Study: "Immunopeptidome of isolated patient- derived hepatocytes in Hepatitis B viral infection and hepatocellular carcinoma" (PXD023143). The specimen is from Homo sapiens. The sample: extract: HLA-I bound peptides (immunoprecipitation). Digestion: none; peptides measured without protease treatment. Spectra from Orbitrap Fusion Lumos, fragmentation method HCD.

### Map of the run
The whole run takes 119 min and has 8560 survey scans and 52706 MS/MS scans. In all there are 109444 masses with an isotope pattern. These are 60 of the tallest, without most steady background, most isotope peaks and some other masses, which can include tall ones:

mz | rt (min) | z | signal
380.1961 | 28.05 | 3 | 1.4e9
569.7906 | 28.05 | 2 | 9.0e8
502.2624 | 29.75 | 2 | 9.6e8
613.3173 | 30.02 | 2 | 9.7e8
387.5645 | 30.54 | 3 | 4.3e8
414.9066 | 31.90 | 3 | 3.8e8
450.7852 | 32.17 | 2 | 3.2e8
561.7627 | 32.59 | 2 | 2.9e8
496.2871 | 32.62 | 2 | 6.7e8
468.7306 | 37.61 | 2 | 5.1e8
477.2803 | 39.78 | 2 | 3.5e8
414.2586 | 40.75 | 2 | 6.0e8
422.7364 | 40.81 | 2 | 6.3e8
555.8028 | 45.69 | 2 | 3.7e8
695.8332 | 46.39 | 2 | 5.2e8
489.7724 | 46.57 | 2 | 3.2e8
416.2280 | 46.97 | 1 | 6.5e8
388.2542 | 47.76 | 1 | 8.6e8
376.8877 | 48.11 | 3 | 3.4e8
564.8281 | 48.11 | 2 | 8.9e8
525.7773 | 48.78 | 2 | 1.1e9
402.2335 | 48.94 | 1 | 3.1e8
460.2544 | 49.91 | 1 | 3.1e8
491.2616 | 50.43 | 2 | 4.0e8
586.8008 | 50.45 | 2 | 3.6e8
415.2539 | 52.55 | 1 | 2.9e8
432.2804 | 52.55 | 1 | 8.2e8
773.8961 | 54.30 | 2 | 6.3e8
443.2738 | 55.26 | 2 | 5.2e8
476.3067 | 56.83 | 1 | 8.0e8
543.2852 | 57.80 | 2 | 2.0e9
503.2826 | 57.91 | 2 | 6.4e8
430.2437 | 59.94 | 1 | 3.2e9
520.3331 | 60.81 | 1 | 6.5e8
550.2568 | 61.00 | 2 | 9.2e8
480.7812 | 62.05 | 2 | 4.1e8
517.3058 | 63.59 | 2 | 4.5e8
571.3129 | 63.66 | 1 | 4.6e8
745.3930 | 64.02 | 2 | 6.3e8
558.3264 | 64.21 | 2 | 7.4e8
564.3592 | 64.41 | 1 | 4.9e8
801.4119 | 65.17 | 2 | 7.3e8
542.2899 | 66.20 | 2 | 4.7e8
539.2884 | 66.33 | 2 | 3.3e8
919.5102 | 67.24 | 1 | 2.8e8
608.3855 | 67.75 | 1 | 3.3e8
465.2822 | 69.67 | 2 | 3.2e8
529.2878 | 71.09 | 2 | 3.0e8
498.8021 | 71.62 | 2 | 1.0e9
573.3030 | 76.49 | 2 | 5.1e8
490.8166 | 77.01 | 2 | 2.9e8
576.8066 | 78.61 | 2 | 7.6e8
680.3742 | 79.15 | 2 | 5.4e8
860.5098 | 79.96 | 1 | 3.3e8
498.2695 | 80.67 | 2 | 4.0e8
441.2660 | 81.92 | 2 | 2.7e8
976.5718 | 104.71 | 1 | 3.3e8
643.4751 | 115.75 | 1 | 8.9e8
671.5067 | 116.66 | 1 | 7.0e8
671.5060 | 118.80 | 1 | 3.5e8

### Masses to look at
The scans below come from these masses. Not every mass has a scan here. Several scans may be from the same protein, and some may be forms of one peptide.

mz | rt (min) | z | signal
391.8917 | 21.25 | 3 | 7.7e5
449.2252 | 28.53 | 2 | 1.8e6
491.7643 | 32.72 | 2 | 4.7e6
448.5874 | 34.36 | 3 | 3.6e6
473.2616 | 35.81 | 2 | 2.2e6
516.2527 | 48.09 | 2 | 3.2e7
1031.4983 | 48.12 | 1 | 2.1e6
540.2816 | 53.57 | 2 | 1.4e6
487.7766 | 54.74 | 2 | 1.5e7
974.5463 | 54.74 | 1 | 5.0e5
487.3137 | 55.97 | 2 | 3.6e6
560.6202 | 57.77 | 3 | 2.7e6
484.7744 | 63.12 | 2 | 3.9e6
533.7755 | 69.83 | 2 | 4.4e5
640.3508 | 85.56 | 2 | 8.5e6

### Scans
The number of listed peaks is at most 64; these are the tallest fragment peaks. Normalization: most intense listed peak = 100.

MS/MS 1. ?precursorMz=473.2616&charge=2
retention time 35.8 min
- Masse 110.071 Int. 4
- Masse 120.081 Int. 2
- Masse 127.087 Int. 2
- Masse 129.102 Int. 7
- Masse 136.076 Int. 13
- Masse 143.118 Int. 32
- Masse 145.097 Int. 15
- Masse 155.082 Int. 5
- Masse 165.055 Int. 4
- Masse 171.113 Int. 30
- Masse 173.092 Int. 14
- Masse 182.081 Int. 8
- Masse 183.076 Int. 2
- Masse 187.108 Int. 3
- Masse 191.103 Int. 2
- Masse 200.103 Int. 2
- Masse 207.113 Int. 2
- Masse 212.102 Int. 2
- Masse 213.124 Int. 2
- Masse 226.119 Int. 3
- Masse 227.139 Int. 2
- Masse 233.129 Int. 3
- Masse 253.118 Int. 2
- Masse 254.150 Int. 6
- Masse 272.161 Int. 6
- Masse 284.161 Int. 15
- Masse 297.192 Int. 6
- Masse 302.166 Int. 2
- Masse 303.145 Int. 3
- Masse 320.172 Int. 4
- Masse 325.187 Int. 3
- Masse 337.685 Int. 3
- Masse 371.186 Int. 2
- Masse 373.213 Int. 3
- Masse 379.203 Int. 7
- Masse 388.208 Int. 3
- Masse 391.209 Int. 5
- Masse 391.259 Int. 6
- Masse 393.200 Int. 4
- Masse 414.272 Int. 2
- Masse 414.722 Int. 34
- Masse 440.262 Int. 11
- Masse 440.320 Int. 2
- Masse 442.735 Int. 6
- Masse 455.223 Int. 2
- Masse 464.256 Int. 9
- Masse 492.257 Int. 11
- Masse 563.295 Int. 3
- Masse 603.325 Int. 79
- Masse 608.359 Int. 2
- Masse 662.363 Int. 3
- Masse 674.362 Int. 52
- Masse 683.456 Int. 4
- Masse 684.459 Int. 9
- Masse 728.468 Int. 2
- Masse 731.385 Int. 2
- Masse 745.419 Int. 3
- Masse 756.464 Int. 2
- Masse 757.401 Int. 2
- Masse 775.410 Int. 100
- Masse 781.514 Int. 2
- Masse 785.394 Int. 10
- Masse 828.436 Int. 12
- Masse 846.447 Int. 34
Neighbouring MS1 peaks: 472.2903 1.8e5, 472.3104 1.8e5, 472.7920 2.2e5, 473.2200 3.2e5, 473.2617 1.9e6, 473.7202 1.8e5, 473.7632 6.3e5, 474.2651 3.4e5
Peaks accounted for:
mz,ion
775.410,y7
603.325,y5
674.362,y6
846.447,y8
414.722,y8-18^2
143.118,a2
171.113,b2
284.161,y3
145.097,int(AT-28)
173.092,int(AT)
136.076,immonium Y
828.436,y8-18
440.262,y4
492.257,int(TAYR)
464.256,precursor-18^2
379.203,y7-18^2
272.161,b3
254.150,b3-18
155.082,int(AT-18)
391.209,int(AYR)
320.172,int(YR)
325.187,b4-18
187.108,y2
337.685,y6^2
662.363,b6
388.208,y7^2
757.401,y7-18
302.166,y5^2
Candidate: VATAYRPPA (confidence 99%)

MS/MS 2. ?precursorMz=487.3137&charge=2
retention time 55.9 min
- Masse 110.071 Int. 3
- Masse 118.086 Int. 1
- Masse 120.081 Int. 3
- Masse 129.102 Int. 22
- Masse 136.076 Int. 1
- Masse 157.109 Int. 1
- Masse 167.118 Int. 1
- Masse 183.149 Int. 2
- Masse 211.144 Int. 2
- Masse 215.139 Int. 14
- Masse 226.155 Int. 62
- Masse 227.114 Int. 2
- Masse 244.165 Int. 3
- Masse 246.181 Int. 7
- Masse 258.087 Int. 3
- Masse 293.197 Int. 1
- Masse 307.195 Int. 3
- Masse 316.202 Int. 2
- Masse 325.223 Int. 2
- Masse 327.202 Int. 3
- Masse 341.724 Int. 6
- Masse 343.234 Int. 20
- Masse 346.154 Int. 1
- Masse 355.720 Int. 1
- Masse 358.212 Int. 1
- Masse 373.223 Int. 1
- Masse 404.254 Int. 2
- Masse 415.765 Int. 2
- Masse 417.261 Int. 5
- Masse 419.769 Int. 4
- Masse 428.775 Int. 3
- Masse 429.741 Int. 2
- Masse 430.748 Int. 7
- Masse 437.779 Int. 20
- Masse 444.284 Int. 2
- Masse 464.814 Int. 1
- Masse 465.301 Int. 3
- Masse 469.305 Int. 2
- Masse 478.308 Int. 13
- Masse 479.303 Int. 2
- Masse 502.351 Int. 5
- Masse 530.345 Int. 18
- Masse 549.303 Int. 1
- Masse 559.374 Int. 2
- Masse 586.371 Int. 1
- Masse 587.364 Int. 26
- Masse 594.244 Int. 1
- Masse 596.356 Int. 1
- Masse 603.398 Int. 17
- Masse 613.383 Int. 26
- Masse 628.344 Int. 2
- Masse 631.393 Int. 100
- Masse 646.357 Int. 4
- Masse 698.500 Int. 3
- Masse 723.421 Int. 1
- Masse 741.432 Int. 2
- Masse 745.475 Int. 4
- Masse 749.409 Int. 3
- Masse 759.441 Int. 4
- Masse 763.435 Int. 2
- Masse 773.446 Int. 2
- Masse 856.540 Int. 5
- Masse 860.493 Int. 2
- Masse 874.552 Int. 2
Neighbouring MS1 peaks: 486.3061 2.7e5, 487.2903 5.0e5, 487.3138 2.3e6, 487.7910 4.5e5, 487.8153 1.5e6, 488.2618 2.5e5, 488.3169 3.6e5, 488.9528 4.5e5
Peaks accounted for:
mz,ion
631.393,b5
226.155,int(PK)
613.383,b5-18
343.234,y3
530.345,b4
603.398,a5
215.139,int(LT)
478.308,precursor-18^2
246.181,y2
417.261,b3
856.540,b7
502.351,a4
419.769,b7-18^2
327.202,int(TPK)
428.775,b7^2
120.081,immonium F
307.195,b5-18^2
444.284,y4
325.223,y3-18
316.202,b5^2
355.720,b6-18^2
118.086,y1
Candidate: RFLLTPKV (confidence 99%)

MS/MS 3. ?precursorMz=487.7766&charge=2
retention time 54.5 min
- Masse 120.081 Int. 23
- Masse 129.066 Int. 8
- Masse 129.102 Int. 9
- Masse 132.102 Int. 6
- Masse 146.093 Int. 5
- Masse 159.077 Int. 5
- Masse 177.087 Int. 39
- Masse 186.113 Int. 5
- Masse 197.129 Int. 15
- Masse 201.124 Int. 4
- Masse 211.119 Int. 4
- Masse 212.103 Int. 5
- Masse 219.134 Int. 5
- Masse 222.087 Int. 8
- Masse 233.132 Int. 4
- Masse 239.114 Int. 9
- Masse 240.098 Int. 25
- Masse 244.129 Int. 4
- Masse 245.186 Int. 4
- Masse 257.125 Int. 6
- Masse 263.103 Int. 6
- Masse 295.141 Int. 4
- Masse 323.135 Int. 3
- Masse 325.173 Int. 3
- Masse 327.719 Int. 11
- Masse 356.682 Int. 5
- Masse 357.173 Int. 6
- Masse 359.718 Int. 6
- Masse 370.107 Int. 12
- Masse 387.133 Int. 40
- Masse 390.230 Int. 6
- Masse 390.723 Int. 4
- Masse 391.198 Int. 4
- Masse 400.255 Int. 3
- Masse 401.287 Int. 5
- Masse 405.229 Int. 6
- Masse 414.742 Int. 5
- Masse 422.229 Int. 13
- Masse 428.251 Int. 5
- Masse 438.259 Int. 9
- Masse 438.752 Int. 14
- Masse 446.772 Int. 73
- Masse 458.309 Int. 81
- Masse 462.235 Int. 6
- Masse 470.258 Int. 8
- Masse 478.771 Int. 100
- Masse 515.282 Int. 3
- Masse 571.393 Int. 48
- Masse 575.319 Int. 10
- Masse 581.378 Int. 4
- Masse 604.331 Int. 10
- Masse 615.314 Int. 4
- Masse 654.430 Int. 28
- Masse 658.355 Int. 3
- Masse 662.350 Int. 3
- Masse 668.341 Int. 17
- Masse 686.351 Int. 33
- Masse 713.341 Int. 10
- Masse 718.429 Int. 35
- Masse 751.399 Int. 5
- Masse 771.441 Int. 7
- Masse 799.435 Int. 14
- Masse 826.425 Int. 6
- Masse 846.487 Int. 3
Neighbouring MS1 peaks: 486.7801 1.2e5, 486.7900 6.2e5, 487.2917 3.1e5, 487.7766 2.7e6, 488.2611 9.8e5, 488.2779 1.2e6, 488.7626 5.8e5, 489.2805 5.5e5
Peaks accounted for:
mz,ion
478.771,precursor-18^2
458.309,y4
571.393,y5
387.133,b3-17
718.429,y6
654.430,y6-64
240.098,b2-17
422.229,b7^2
327.719,y6-64^2
713.341,b6-17
239.114,b2-18
359.718,y6^2
257.125,b2
357.173,b6-17^2
132.102,y1
826.425,b7-17
356.682,b6-18^2
401.287,y3
245.186,y2
846.487,y7
Candidate: QQM[+15.9949]LGRLI (confidence 99%)

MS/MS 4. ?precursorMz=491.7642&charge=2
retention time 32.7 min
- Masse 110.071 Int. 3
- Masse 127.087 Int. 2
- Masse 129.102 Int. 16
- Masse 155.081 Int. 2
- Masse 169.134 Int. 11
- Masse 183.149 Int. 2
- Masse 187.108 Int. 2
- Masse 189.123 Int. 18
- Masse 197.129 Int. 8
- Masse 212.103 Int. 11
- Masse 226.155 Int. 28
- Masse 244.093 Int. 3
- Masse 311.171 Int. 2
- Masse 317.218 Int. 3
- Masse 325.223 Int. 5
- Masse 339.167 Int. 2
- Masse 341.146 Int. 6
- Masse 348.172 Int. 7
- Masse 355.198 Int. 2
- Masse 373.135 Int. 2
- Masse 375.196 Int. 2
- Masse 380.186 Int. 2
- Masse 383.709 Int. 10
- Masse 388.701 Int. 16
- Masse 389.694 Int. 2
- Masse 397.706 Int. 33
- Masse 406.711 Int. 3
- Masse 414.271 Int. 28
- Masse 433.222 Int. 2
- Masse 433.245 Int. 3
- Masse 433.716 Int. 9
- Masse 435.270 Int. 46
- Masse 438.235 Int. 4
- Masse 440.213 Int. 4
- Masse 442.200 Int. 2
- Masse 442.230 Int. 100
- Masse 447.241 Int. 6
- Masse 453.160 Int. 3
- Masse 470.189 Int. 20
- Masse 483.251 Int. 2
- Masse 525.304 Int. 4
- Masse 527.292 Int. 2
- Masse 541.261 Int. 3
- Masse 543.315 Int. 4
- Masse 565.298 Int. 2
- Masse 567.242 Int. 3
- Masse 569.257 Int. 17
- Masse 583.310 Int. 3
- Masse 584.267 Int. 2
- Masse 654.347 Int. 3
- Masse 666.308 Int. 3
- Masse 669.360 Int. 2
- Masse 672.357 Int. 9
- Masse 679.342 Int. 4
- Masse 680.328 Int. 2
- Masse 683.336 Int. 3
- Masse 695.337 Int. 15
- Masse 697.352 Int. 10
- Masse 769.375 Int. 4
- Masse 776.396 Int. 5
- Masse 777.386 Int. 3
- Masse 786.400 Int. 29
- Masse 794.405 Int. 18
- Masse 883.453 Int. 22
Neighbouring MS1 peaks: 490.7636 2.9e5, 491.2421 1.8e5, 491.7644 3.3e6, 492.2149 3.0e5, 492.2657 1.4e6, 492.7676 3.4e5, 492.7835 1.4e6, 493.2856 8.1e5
Peaks accounted for:
mz,ion
442.230,y8^2
397.706,b7^2
786.400,y7
414.271,y4
226.155,int(PK)
883.453,y8
470.189,int(PNEE)
794.405,b7
189.123,y2
569.257,b5
388.701,b7-18^2
695.337,int(PNEEPK)
212.103,int(PN)
169.134,a2
433.716,y8-17^2
672.357,y6
197.129,b2
447.241,b8^2
341.146,int(PNE)
325.223,int(PKV)
776.396,b7-18
525.304,y5-18
769.375,y7-17
543.315,y5
440.213,b4
438.235,b8-18^2
567.242,int(PNEEP)
666.308,b6
541.261,a5
317.218,y3
244.093,int(NE)
654.347,y6-18
373.135,int(NEE)
433.222,y8-18^2
311.171,b3
483.251,precursor-17^2
355.198,int(EPK)
Candidate: VPNEEPKVA (confidence 99%)

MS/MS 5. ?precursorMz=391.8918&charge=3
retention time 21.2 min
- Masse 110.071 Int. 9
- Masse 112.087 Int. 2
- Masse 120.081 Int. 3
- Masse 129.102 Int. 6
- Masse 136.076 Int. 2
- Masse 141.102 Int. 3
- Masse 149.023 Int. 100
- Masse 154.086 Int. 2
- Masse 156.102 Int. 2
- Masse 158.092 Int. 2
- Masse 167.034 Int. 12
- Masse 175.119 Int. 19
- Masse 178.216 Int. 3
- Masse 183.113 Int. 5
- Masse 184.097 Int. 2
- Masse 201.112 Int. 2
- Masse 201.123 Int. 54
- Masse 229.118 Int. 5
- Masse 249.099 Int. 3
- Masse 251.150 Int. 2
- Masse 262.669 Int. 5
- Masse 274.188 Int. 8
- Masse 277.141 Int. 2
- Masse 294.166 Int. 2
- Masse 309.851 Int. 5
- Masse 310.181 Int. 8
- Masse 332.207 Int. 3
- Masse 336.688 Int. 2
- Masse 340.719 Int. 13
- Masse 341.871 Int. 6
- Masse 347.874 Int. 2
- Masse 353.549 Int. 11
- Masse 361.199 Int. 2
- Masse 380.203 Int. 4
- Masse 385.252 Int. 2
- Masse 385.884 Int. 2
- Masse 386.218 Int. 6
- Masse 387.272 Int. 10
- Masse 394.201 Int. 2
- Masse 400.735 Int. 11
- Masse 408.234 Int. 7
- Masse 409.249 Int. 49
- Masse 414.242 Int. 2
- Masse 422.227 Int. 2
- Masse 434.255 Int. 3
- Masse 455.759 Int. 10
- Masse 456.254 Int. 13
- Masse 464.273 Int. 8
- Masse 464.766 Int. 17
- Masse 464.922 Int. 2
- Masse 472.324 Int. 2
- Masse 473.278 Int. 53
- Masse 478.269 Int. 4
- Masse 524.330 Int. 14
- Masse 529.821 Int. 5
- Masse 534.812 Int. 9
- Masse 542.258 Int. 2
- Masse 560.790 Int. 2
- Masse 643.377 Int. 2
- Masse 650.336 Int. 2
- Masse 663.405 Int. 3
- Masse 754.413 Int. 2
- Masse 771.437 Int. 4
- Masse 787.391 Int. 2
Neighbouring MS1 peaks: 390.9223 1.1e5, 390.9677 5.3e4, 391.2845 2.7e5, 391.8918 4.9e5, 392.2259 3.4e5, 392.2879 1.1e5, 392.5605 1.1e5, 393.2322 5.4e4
Peaks accounted for:
mz,ion
201.123,a2
473.278,y7^2
409.249,y6^2
175.119,y1
464.766,y7-17^2
524.330,y4
340.719,y5^2
353.549,y8^3
400.735,y6-17^2
387.272,y3
110.071,immonium H
274.188,y2
386.218,precursor-17^3
529.821,y8^2
262.669,y4^2
229.118,b2
663.405,y5-17
332.207,y5-17^2
385.884,precursor-18^3
294.166,int(HR)
158.092,y1-17
422.227,int(QHR)
112.087,immonium R-17
787.391,b6
650.336,b5
251.150,int(HI)
394.201,b6^2
Candidate: DLQHRHIVR (confidence 99%)

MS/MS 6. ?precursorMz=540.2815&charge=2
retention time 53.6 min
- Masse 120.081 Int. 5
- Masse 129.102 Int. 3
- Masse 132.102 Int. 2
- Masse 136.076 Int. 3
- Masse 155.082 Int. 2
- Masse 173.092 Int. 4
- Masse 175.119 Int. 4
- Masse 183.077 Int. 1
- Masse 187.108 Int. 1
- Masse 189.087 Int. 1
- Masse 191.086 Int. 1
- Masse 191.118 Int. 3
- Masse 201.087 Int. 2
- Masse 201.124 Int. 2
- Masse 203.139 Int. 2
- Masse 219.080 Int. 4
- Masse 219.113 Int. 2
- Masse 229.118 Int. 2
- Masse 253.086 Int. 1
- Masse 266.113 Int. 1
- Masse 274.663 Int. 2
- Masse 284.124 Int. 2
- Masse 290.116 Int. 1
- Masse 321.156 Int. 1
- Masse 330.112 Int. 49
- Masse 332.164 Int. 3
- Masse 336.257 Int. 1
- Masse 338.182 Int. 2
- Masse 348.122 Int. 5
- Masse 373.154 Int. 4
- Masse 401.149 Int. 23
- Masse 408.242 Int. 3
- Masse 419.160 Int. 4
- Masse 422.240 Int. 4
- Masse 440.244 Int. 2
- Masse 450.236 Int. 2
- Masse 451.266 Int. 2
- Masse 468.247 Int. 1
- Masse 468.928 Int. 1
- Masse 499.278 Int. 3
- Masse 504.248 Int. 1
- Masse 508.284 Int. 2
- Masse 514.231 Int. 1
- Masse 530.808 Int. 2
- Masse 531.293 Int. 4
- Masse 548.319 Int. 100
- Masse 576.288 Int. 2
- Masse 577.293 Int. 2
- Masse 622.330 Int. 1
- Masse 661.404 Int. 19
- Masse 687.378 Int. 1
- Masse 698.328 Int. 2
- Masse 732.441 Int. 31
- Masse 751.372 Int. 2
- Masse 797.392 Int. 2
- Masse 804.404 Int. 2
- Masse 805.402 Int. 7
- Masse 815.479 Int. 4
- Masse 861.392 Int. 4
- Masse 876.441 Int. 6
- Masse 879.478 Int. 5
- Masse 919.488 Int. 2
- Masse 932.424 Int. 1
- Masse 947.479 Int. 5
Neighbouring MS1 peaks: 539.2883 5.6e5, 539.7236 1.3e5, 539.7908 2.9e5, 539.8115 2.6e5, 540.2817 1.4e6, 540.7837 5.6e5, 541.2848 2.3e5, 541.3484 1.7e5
Peaks accounted for:
mz,ion
548.319,y4
330.112,b3-18
732.441,y6
401.149,b4-18
661.404,y5
879.478,y7
348.122,b3
219.080,int(AM[+15.9949])
175.119,y1
531.293,y4-17
815.479,y7-64
173.092,a2
419.160,b4
136.076,immonium Y
332.164,int(M[+15.9949]AL)
408.242,y7-64^2
338.182,y2
508.284,precursor-64^2
440.244,y7^2
274.663,y4^2
451.266,y3
201.087,b2
284.124,b3-64
514.231,b5-18
183.077,b2-18
290.116,int(AM[+15.9949]A)
468.247,b5-64
191.086,int(AM[+15.9949]-28)
321.156,y2-17
Candidate: EAM[+15.9949]ALPLYR (confidence 99%)

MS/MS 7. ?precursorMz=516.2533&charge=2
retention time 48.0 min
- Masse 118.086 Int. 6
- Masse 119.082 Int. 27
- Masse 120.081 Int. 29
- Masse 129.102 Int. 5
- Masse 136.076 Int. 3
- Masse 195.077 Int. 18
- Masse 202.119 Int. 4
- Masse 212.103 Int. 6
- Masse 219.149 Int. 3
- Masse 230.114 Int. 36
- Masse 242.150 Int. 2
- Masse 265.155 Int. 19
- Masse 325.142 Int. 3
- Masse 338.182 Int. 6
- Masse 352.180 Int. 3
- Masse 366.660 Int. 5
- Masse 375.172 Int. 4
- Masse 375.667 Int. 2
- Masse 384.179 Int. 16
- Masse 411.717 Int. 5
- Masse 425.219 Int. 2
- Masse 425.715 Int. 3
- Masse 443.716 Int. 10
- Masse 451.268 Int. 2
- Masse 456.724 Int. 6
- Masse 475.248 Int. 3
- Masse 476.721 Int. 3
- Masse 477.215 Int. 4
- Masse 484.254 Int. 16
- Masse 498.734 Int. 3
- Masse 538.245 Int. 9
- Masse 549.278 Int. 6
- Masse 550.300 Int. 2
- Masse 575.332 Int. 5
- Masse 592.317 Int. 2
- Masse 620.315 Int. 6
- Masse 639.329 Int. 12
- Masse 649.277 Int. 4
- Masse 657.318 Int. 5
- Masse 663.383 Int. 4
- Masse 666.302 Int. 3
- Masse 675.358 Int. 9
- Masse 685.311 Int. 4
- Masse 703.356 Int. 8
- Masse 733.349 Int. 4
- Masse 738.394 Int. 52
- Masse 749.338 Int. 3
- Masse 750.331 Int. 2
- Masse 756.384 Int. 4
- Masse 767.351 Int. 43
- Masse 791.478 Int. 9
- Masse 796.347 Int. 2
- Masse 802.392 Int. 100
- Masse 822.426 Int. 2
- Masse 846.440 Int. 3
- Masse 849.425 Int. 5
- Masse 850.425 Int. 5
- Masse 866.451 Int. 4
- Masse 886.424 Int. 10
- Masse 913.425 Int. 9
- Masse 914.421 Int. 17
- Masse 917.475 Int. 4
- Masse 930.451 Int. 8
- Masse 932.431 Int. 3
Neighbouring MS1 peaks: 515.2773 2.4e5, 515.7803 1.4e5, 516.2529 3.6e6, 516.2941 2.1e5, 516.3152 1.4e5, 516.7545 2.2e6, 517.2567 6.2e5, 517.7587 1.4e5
Peaks accounted for:
mz,ion
802.392,y6
738.394,y6-64
767.351,b6
230.114,b2
120.081,immonium F
265.155,y2
914.421,b7
384.179,b6^2
484.254,precursor-64^2
639.329,y5
886.424,a7
913.425,y7-17
538.245,int(YRAM[+15.9949])
703.356,b6-64
930.451,y7
620.315,b5
549.278,b4
118.086,y1
212.103,b2-18
850.425,b7-64
575.332,y5-64
866.451,y7-64
202.119,a2
749.338,b6-18
136.076,immonium Y
375.667,b6-17^2
750.331,b6-17
592.317,a5
Candidate: TQYRAM[+15.9949]FV (confidence 99%)

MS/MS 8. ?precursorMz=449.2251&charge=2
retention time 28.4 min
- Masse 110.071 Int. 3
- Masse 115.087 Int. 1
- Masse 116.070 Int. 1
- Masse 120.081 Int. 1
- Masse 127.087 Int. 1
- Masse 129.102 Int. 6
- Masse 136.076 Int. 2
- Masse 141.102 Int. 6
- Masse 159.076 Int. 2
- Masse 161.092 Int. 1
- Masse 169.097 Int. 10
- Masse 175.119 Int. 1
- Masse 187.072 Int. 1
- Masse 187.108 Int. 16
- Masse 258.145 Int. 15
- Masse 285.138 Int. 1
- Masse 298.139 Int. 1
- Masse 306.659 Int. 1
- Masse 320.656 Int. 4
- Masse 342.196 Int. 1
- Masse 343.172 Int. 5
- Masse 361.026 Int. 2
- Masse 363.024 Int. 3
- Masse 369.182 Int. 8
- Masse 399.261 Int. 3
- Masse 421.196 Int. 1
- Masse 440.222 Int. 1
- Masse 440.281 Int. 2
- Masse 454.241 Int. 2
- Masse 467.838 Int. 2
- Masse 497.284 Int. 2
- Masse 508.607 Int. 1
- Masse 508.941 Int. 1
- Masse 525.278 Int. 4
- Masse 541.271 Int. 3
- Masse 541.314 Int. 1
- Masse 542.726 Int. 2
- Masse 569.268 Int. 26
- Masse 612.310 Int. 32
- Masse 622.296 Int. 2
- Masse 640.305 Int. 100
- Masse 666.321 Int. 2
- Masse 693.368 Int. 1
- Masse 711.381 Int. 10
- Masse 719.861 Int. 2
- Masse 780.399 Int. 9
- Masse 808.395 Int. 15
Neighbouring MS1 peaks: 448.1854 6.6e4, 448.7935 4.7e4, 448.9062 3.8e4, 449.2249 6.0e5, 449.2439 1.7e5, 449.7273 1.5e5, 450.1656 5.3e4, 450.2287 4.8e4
Peaks accounted for:
mz,ion
640.305,b6
612.310,a6
569.268,b5
258.145,y3
808.395,b8
169.097,int(AP)
711.381,y7
780.399,a8
369.182,b7^2
141.102,int(AP-28)
343.172,b3
320.656,b6^2
541.271,a5
622.296,b6-18
454.241,int(ARPE)
159.076,a2
440.222,b4
298.139,int(PEA)
693.368,y7-18
285.138,b5^2
161.092,y2
187.072,b2
Candidate: DARPEAPAA (confidence 99%)

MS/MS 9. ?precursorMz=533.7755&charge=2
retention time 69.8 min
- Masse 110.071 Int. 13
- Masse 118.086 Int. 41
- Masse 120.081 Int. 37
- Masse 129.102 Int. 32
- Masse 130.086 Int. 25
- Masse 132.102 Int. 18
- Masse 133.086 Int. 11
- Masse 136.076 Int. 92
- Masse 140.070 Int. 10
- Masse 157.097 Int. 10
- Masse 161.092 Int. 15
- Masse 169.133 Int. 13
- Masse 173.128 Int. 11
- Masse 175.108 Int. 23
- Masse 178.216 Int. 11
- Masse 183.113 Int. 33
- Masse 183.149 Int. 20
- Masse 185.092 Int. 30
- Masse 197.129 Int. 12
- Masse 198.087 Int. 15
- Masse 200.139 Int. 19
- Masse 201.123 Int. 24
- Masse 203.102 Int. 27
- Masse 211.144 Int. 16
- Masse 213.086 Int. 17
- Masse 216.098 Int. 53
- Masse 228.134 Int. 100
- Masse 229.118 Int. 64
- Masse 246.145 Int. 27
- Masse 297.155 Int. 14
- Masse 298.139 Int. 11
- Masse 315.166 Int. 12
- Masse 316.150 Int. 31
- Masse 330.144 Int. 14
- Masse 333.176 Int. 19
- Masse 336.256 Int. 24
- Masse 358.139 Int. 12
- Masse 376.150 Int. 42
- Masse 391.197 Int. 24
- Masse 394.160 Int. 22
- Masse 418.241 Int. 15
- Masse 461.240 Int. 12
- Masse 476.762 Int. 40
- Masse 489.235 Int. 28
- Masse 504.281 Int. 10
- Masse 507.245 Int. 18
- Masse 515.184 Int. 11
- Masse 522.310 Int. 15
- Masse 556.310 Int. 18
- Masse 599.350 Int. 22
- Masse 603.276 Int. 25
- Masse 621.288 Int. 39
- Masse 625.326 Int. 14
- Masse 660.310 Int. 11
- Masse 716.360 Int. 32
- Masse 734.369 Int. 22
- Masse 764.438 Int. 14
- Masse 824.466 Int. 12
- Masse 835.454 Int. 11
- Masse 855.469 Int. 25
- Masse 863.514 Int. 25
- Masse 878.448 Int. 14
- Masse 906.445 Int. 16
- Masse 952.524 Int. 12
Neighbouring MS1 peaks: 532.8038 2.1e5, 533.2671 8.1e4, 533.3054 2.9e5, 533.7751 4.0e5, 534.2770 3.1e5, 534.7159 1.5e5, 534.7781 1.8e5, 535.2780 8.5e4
Peaks accounted for:
mz,ion
228.134,y2-18
136.076,immonium Y
229.118,y2-17
376.150,b3-18
118.086,y1
621.288,b5
716.360,b6-18
316.150,y3-17
489.235,b4-18
203.102,a2
246.145,y2
603.276,b5-18
391.197,int(YLN)
734.369,b6
394.160,b3
333.176,y3
507.245,b4
213.086,b2-18
315.166,y3-18
504.281,int(YLNI)
Candidate: ETYLNISQV (confidence 99%)

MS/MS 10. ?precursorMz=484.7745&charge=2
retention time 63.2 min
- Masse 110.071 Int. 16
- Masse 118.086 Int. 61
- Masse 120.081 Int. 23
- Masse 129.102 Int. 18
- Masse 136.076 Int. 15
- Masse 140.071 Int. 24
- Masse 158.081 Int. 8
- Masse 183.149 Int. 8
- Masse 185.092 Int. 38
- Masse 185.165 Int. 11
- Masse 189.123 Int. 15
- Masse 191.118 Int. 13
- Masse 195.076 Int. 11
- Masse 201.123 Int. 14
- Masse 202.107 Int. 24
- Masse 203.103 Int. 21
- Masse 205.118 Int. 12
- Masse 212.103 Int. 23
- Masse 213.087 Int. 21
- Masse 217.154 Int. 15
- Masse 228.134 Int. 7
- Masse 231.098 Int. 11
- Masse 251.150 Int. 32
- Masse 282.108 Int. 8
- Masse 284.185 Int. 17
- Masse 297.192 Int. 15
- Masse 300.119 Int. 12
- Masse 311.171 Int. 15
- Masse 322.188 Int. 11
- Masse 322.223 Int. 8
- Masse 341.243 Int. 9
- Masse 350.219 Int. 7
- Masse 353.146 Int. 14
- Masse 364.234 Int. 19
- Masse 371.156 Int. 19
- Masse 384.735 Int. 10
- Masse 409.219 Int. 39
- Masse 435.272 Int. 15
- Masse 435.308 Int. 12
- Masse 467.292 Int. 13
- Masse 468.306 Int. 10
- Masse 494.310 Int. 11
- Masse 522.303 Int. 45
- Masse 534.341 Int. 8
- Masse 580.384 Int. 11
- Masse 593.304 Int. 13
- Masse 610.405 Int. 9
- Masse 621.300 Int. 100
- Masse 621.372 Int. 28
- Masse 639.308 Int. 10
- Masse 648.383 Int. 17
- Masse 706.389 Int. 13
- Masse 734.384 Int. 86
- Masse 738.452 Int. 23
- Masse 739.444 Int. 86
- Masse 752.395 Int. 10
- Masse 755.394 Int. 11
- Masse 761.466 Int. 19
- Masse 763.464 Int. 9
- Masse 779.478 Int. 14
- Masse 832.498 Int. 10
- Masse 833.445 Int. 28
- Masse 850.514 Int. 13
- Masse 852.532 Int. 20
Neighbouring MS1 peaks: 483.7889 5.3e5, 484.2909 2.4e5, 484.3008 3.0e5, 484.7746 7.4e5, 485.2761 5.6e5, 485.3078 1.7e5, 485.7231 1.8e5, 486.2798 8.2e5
Peaks accounted for:
mz,ion
621.300,b6-18
734.384,b7-18
118.086,y1
409.219,int(SALH)
833.445,b8-18
738.452,y7
203.103,a2
213.087,b2-18
364.234,int(LHI)
371.156,b4-18
110.071,immonium H
435.272,int(ALHI)
217.154,y2
300.119,b3-18
322.188,int(ALH)
231.098,b2
580.384,y5
639.308,b6
752.395,b7
350.219,int(HIV)
Candidate: ETSALHIVV (confidence 99%)

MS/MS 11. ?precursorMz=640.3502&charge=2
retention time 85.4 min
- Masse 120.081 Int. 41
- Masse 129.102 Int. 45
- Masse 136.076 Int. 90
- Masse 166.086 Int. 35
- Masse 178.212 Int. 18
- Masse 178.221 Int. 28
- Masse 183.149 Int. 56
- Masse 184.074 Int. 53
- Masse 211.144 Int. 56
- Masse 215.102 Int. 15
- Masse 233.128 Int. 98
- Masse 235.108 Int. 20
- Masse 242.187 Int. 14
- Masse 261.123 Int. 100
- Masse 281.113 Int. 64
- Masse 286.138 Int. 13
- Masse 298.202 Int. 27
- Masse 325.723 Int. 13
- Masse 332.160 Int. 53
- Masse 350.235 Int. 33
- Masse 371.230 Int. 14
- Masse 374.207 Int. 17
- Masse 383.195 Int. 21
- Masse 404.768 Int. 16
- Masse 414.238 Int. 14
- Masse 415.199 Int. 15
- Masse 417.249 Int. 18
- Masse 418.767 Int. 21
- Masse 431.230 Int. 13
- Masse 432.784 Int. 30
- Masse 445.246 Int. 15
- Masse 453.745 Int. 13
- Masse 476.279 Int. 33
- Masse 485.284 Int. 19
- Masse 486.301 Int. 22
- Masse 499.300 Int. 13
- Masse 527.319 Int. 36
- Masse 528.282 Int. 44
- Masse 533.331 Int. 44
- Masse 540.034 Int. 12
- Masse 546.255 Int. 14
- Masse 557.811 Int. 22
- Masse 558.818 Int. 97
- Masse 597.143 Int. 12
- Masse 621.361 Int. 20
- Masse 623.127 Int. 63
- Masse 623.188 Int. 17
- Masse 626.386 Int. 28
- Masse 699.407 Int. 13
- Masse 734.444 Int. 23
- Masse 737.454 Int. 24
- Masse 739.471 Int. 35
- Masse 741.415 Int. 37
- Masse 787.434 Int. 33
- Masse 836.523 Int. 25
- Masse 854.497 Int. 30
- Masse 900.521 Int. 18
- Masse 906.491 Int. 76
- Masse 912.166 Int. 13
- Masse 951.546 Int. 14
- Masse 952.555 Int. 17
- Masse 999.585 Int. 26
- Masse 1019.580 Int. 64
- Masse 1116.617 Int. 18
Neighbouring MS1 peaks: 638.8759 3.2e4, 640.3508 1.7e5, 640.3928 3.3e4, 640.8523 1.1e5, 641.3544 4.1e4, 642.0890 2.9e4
Peaks accounted for:
mz,ion
261.123,b2
233.128,a2
558.818,y10^2
136.076,immonium Y
906.491,y8
1019.580,y9
281.113,y2
211.144,int(PL)
183.149,int(PL-28)
120.081,immonium F
166.086,y1
787.434,b7
999.585,b9
734.444,y6
557.811,b10^2
383.195,int(PLGD)
621.361,y5
900.521,b8
374.207,b3
215.102,int(VD)
242.187,int(IK)
546.255,b5
414.238,int(GDIK)
286.138,int(LGD)
431.230,b4
Candidate: YPLGDIKIVDF (confidence 99%)

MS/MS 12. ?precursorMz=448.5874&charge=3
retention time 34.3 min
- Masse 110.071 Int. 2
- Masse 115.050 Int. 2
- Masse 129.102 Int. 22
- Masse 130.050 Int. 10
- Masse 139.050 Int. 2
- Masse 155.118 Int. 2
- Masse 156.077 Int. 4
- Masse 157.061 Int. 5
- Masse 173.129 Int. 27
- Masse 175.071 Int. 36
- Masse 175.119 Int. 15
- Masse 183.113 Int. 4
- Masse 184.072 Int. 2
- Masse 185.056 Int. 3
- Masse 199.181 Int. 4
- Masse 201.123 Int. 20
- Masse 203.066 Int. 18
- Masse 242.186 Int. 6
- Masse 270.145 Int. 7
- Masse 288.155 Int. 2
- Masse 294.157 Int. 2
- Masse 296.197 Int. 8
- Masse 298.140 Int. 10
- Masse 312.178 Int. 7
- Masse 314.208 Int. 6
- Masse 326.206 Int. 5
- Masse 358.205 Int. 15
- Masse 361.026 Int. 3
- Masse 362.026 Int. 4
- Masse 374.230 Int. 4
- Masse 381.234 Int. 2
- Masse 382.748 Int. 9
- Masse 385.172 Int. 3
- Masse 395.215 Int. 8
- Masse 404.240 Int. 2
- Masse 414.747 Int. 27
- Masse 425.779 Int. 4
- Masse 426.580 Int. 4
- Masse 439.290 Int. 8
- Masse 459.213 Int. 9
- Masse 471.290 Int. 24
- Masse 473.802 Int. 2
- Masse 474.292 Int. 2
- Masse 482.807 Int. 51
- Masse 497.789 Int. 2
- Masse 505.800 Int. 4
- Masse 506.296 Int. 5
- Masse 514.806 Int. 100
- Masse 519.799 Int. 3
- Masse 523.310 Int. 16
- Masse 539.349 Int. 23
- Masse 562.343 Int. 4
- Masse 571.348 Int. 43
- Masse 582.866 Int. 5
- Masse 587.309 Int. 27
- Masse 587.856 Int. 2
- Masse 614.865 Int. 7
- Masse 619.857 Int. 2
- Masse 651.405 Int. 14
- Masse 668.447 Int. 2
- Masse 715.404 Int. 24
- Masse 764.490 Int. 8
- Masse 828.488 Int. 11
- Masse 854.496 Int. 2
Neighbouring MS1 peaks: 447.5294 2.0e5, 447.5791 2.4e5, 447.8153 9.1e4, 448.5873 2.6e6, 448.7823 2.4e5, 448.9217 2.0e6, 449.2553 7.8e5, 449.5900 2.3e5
Peaks accounted for:
mz,ion
514.806,y8^2
482.807,y8-64^2
571.348,y9^2
175.071,a2
173.129,int(SL-28)
414.747,y6^2
587.309,y4
715.404,y5
471.290,y7^2
539.349,y9-64^2
201.123,int(SL)
203.066,b2
523.310,y4-64
358.205,y5^2
175.119,y1
651.405,y5-64
828.488,y6
298.140,b3-18
459.213,y3
382.748,y6-64^2
764.490,y6-64
439.290,y7-64^2
395.215,y3-64
296.197,int(LSL-18)
614.865,y10^2
312.178,y2
242.186,int(LK)
314.208,int(LSL)
326.206,y5-64^2
506.296,y8-17^2
582.866,y10-64^2
562.343,y9-18^2
505.800,y8-18^2
183.113,int(SL-18)
185.056,b2-18
385.172,b4-18
110.071,immonium H
288.155,a3
381.234,y9^3
294.157,y4^2
Candidate: DSLSLLKKM[+15.9949]HR (confidence 99%)

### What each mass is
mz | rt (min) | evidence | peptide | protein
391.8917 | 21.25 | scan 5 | DLQHRHIVR | PLK3
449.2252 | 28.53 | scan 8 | DARPEAPAA | PLK3
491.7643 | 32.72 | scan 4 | VPNEEPKVA | EIF2A
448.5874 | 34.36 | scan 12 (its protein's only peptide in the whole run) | DSLSLLKKM[+15.9949]HR | VPS41 (rests on one peptide)
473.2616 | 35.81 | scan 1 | VATAYRPPA | EIF2A
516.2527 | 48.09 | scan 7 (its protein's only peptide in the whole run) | TQYRAM[+15.9949]FV | EAPP (rests on one peptide)
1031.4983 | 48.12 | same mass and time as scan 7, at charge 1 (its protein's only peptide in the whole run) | TQYRAM[+15.9949]FV | EAPP (rests on one peptide)
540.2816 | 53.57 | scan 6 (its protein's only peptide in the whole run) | EAM[+15.9949]ALPLYR | DPH6 (rests on one peptide)
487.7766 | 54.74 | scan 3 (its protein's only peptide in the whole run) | QQM[+15.9949]LGRLI | ITSN1 (rests on one peptide)
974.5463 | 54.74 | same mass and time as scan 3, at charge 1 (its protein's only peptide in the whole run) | QQM[+15.9949]LGRLI | ITSN1 (rests on one peptide)
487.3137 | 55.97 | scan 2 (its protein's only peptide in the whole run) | RFLLTPKV | DNAJC13 (rests on one peptide)
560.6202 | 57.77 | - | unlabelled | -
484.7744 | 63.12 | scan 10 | ETSALHIVV | CERK
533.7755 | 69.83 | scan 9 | ETYLNISQV | STK17B
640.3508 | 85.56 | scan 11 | YPLGDIKIVDF | STK17B

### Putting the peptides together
- Scans 1 and 4: 2 peptides of Eukaryotic translation initiation factor 2A (EIF2A, Q9BY44). These scans cover residues 435-450 of its 585 residues.
- Scans 5 and 8: 2 peptides of Serine/threonine-protein kinase PLK3 (PLK3, Q9H4B4). These scans cover residues 116-124 and 384-392 of its 646 residues.
- Scans 9 and 11: 2 peptides of Serine/threonine-protein kinase 17B (STK17B, O94768). These scans cover residues 170-180 and 242-250 of its 372 residues.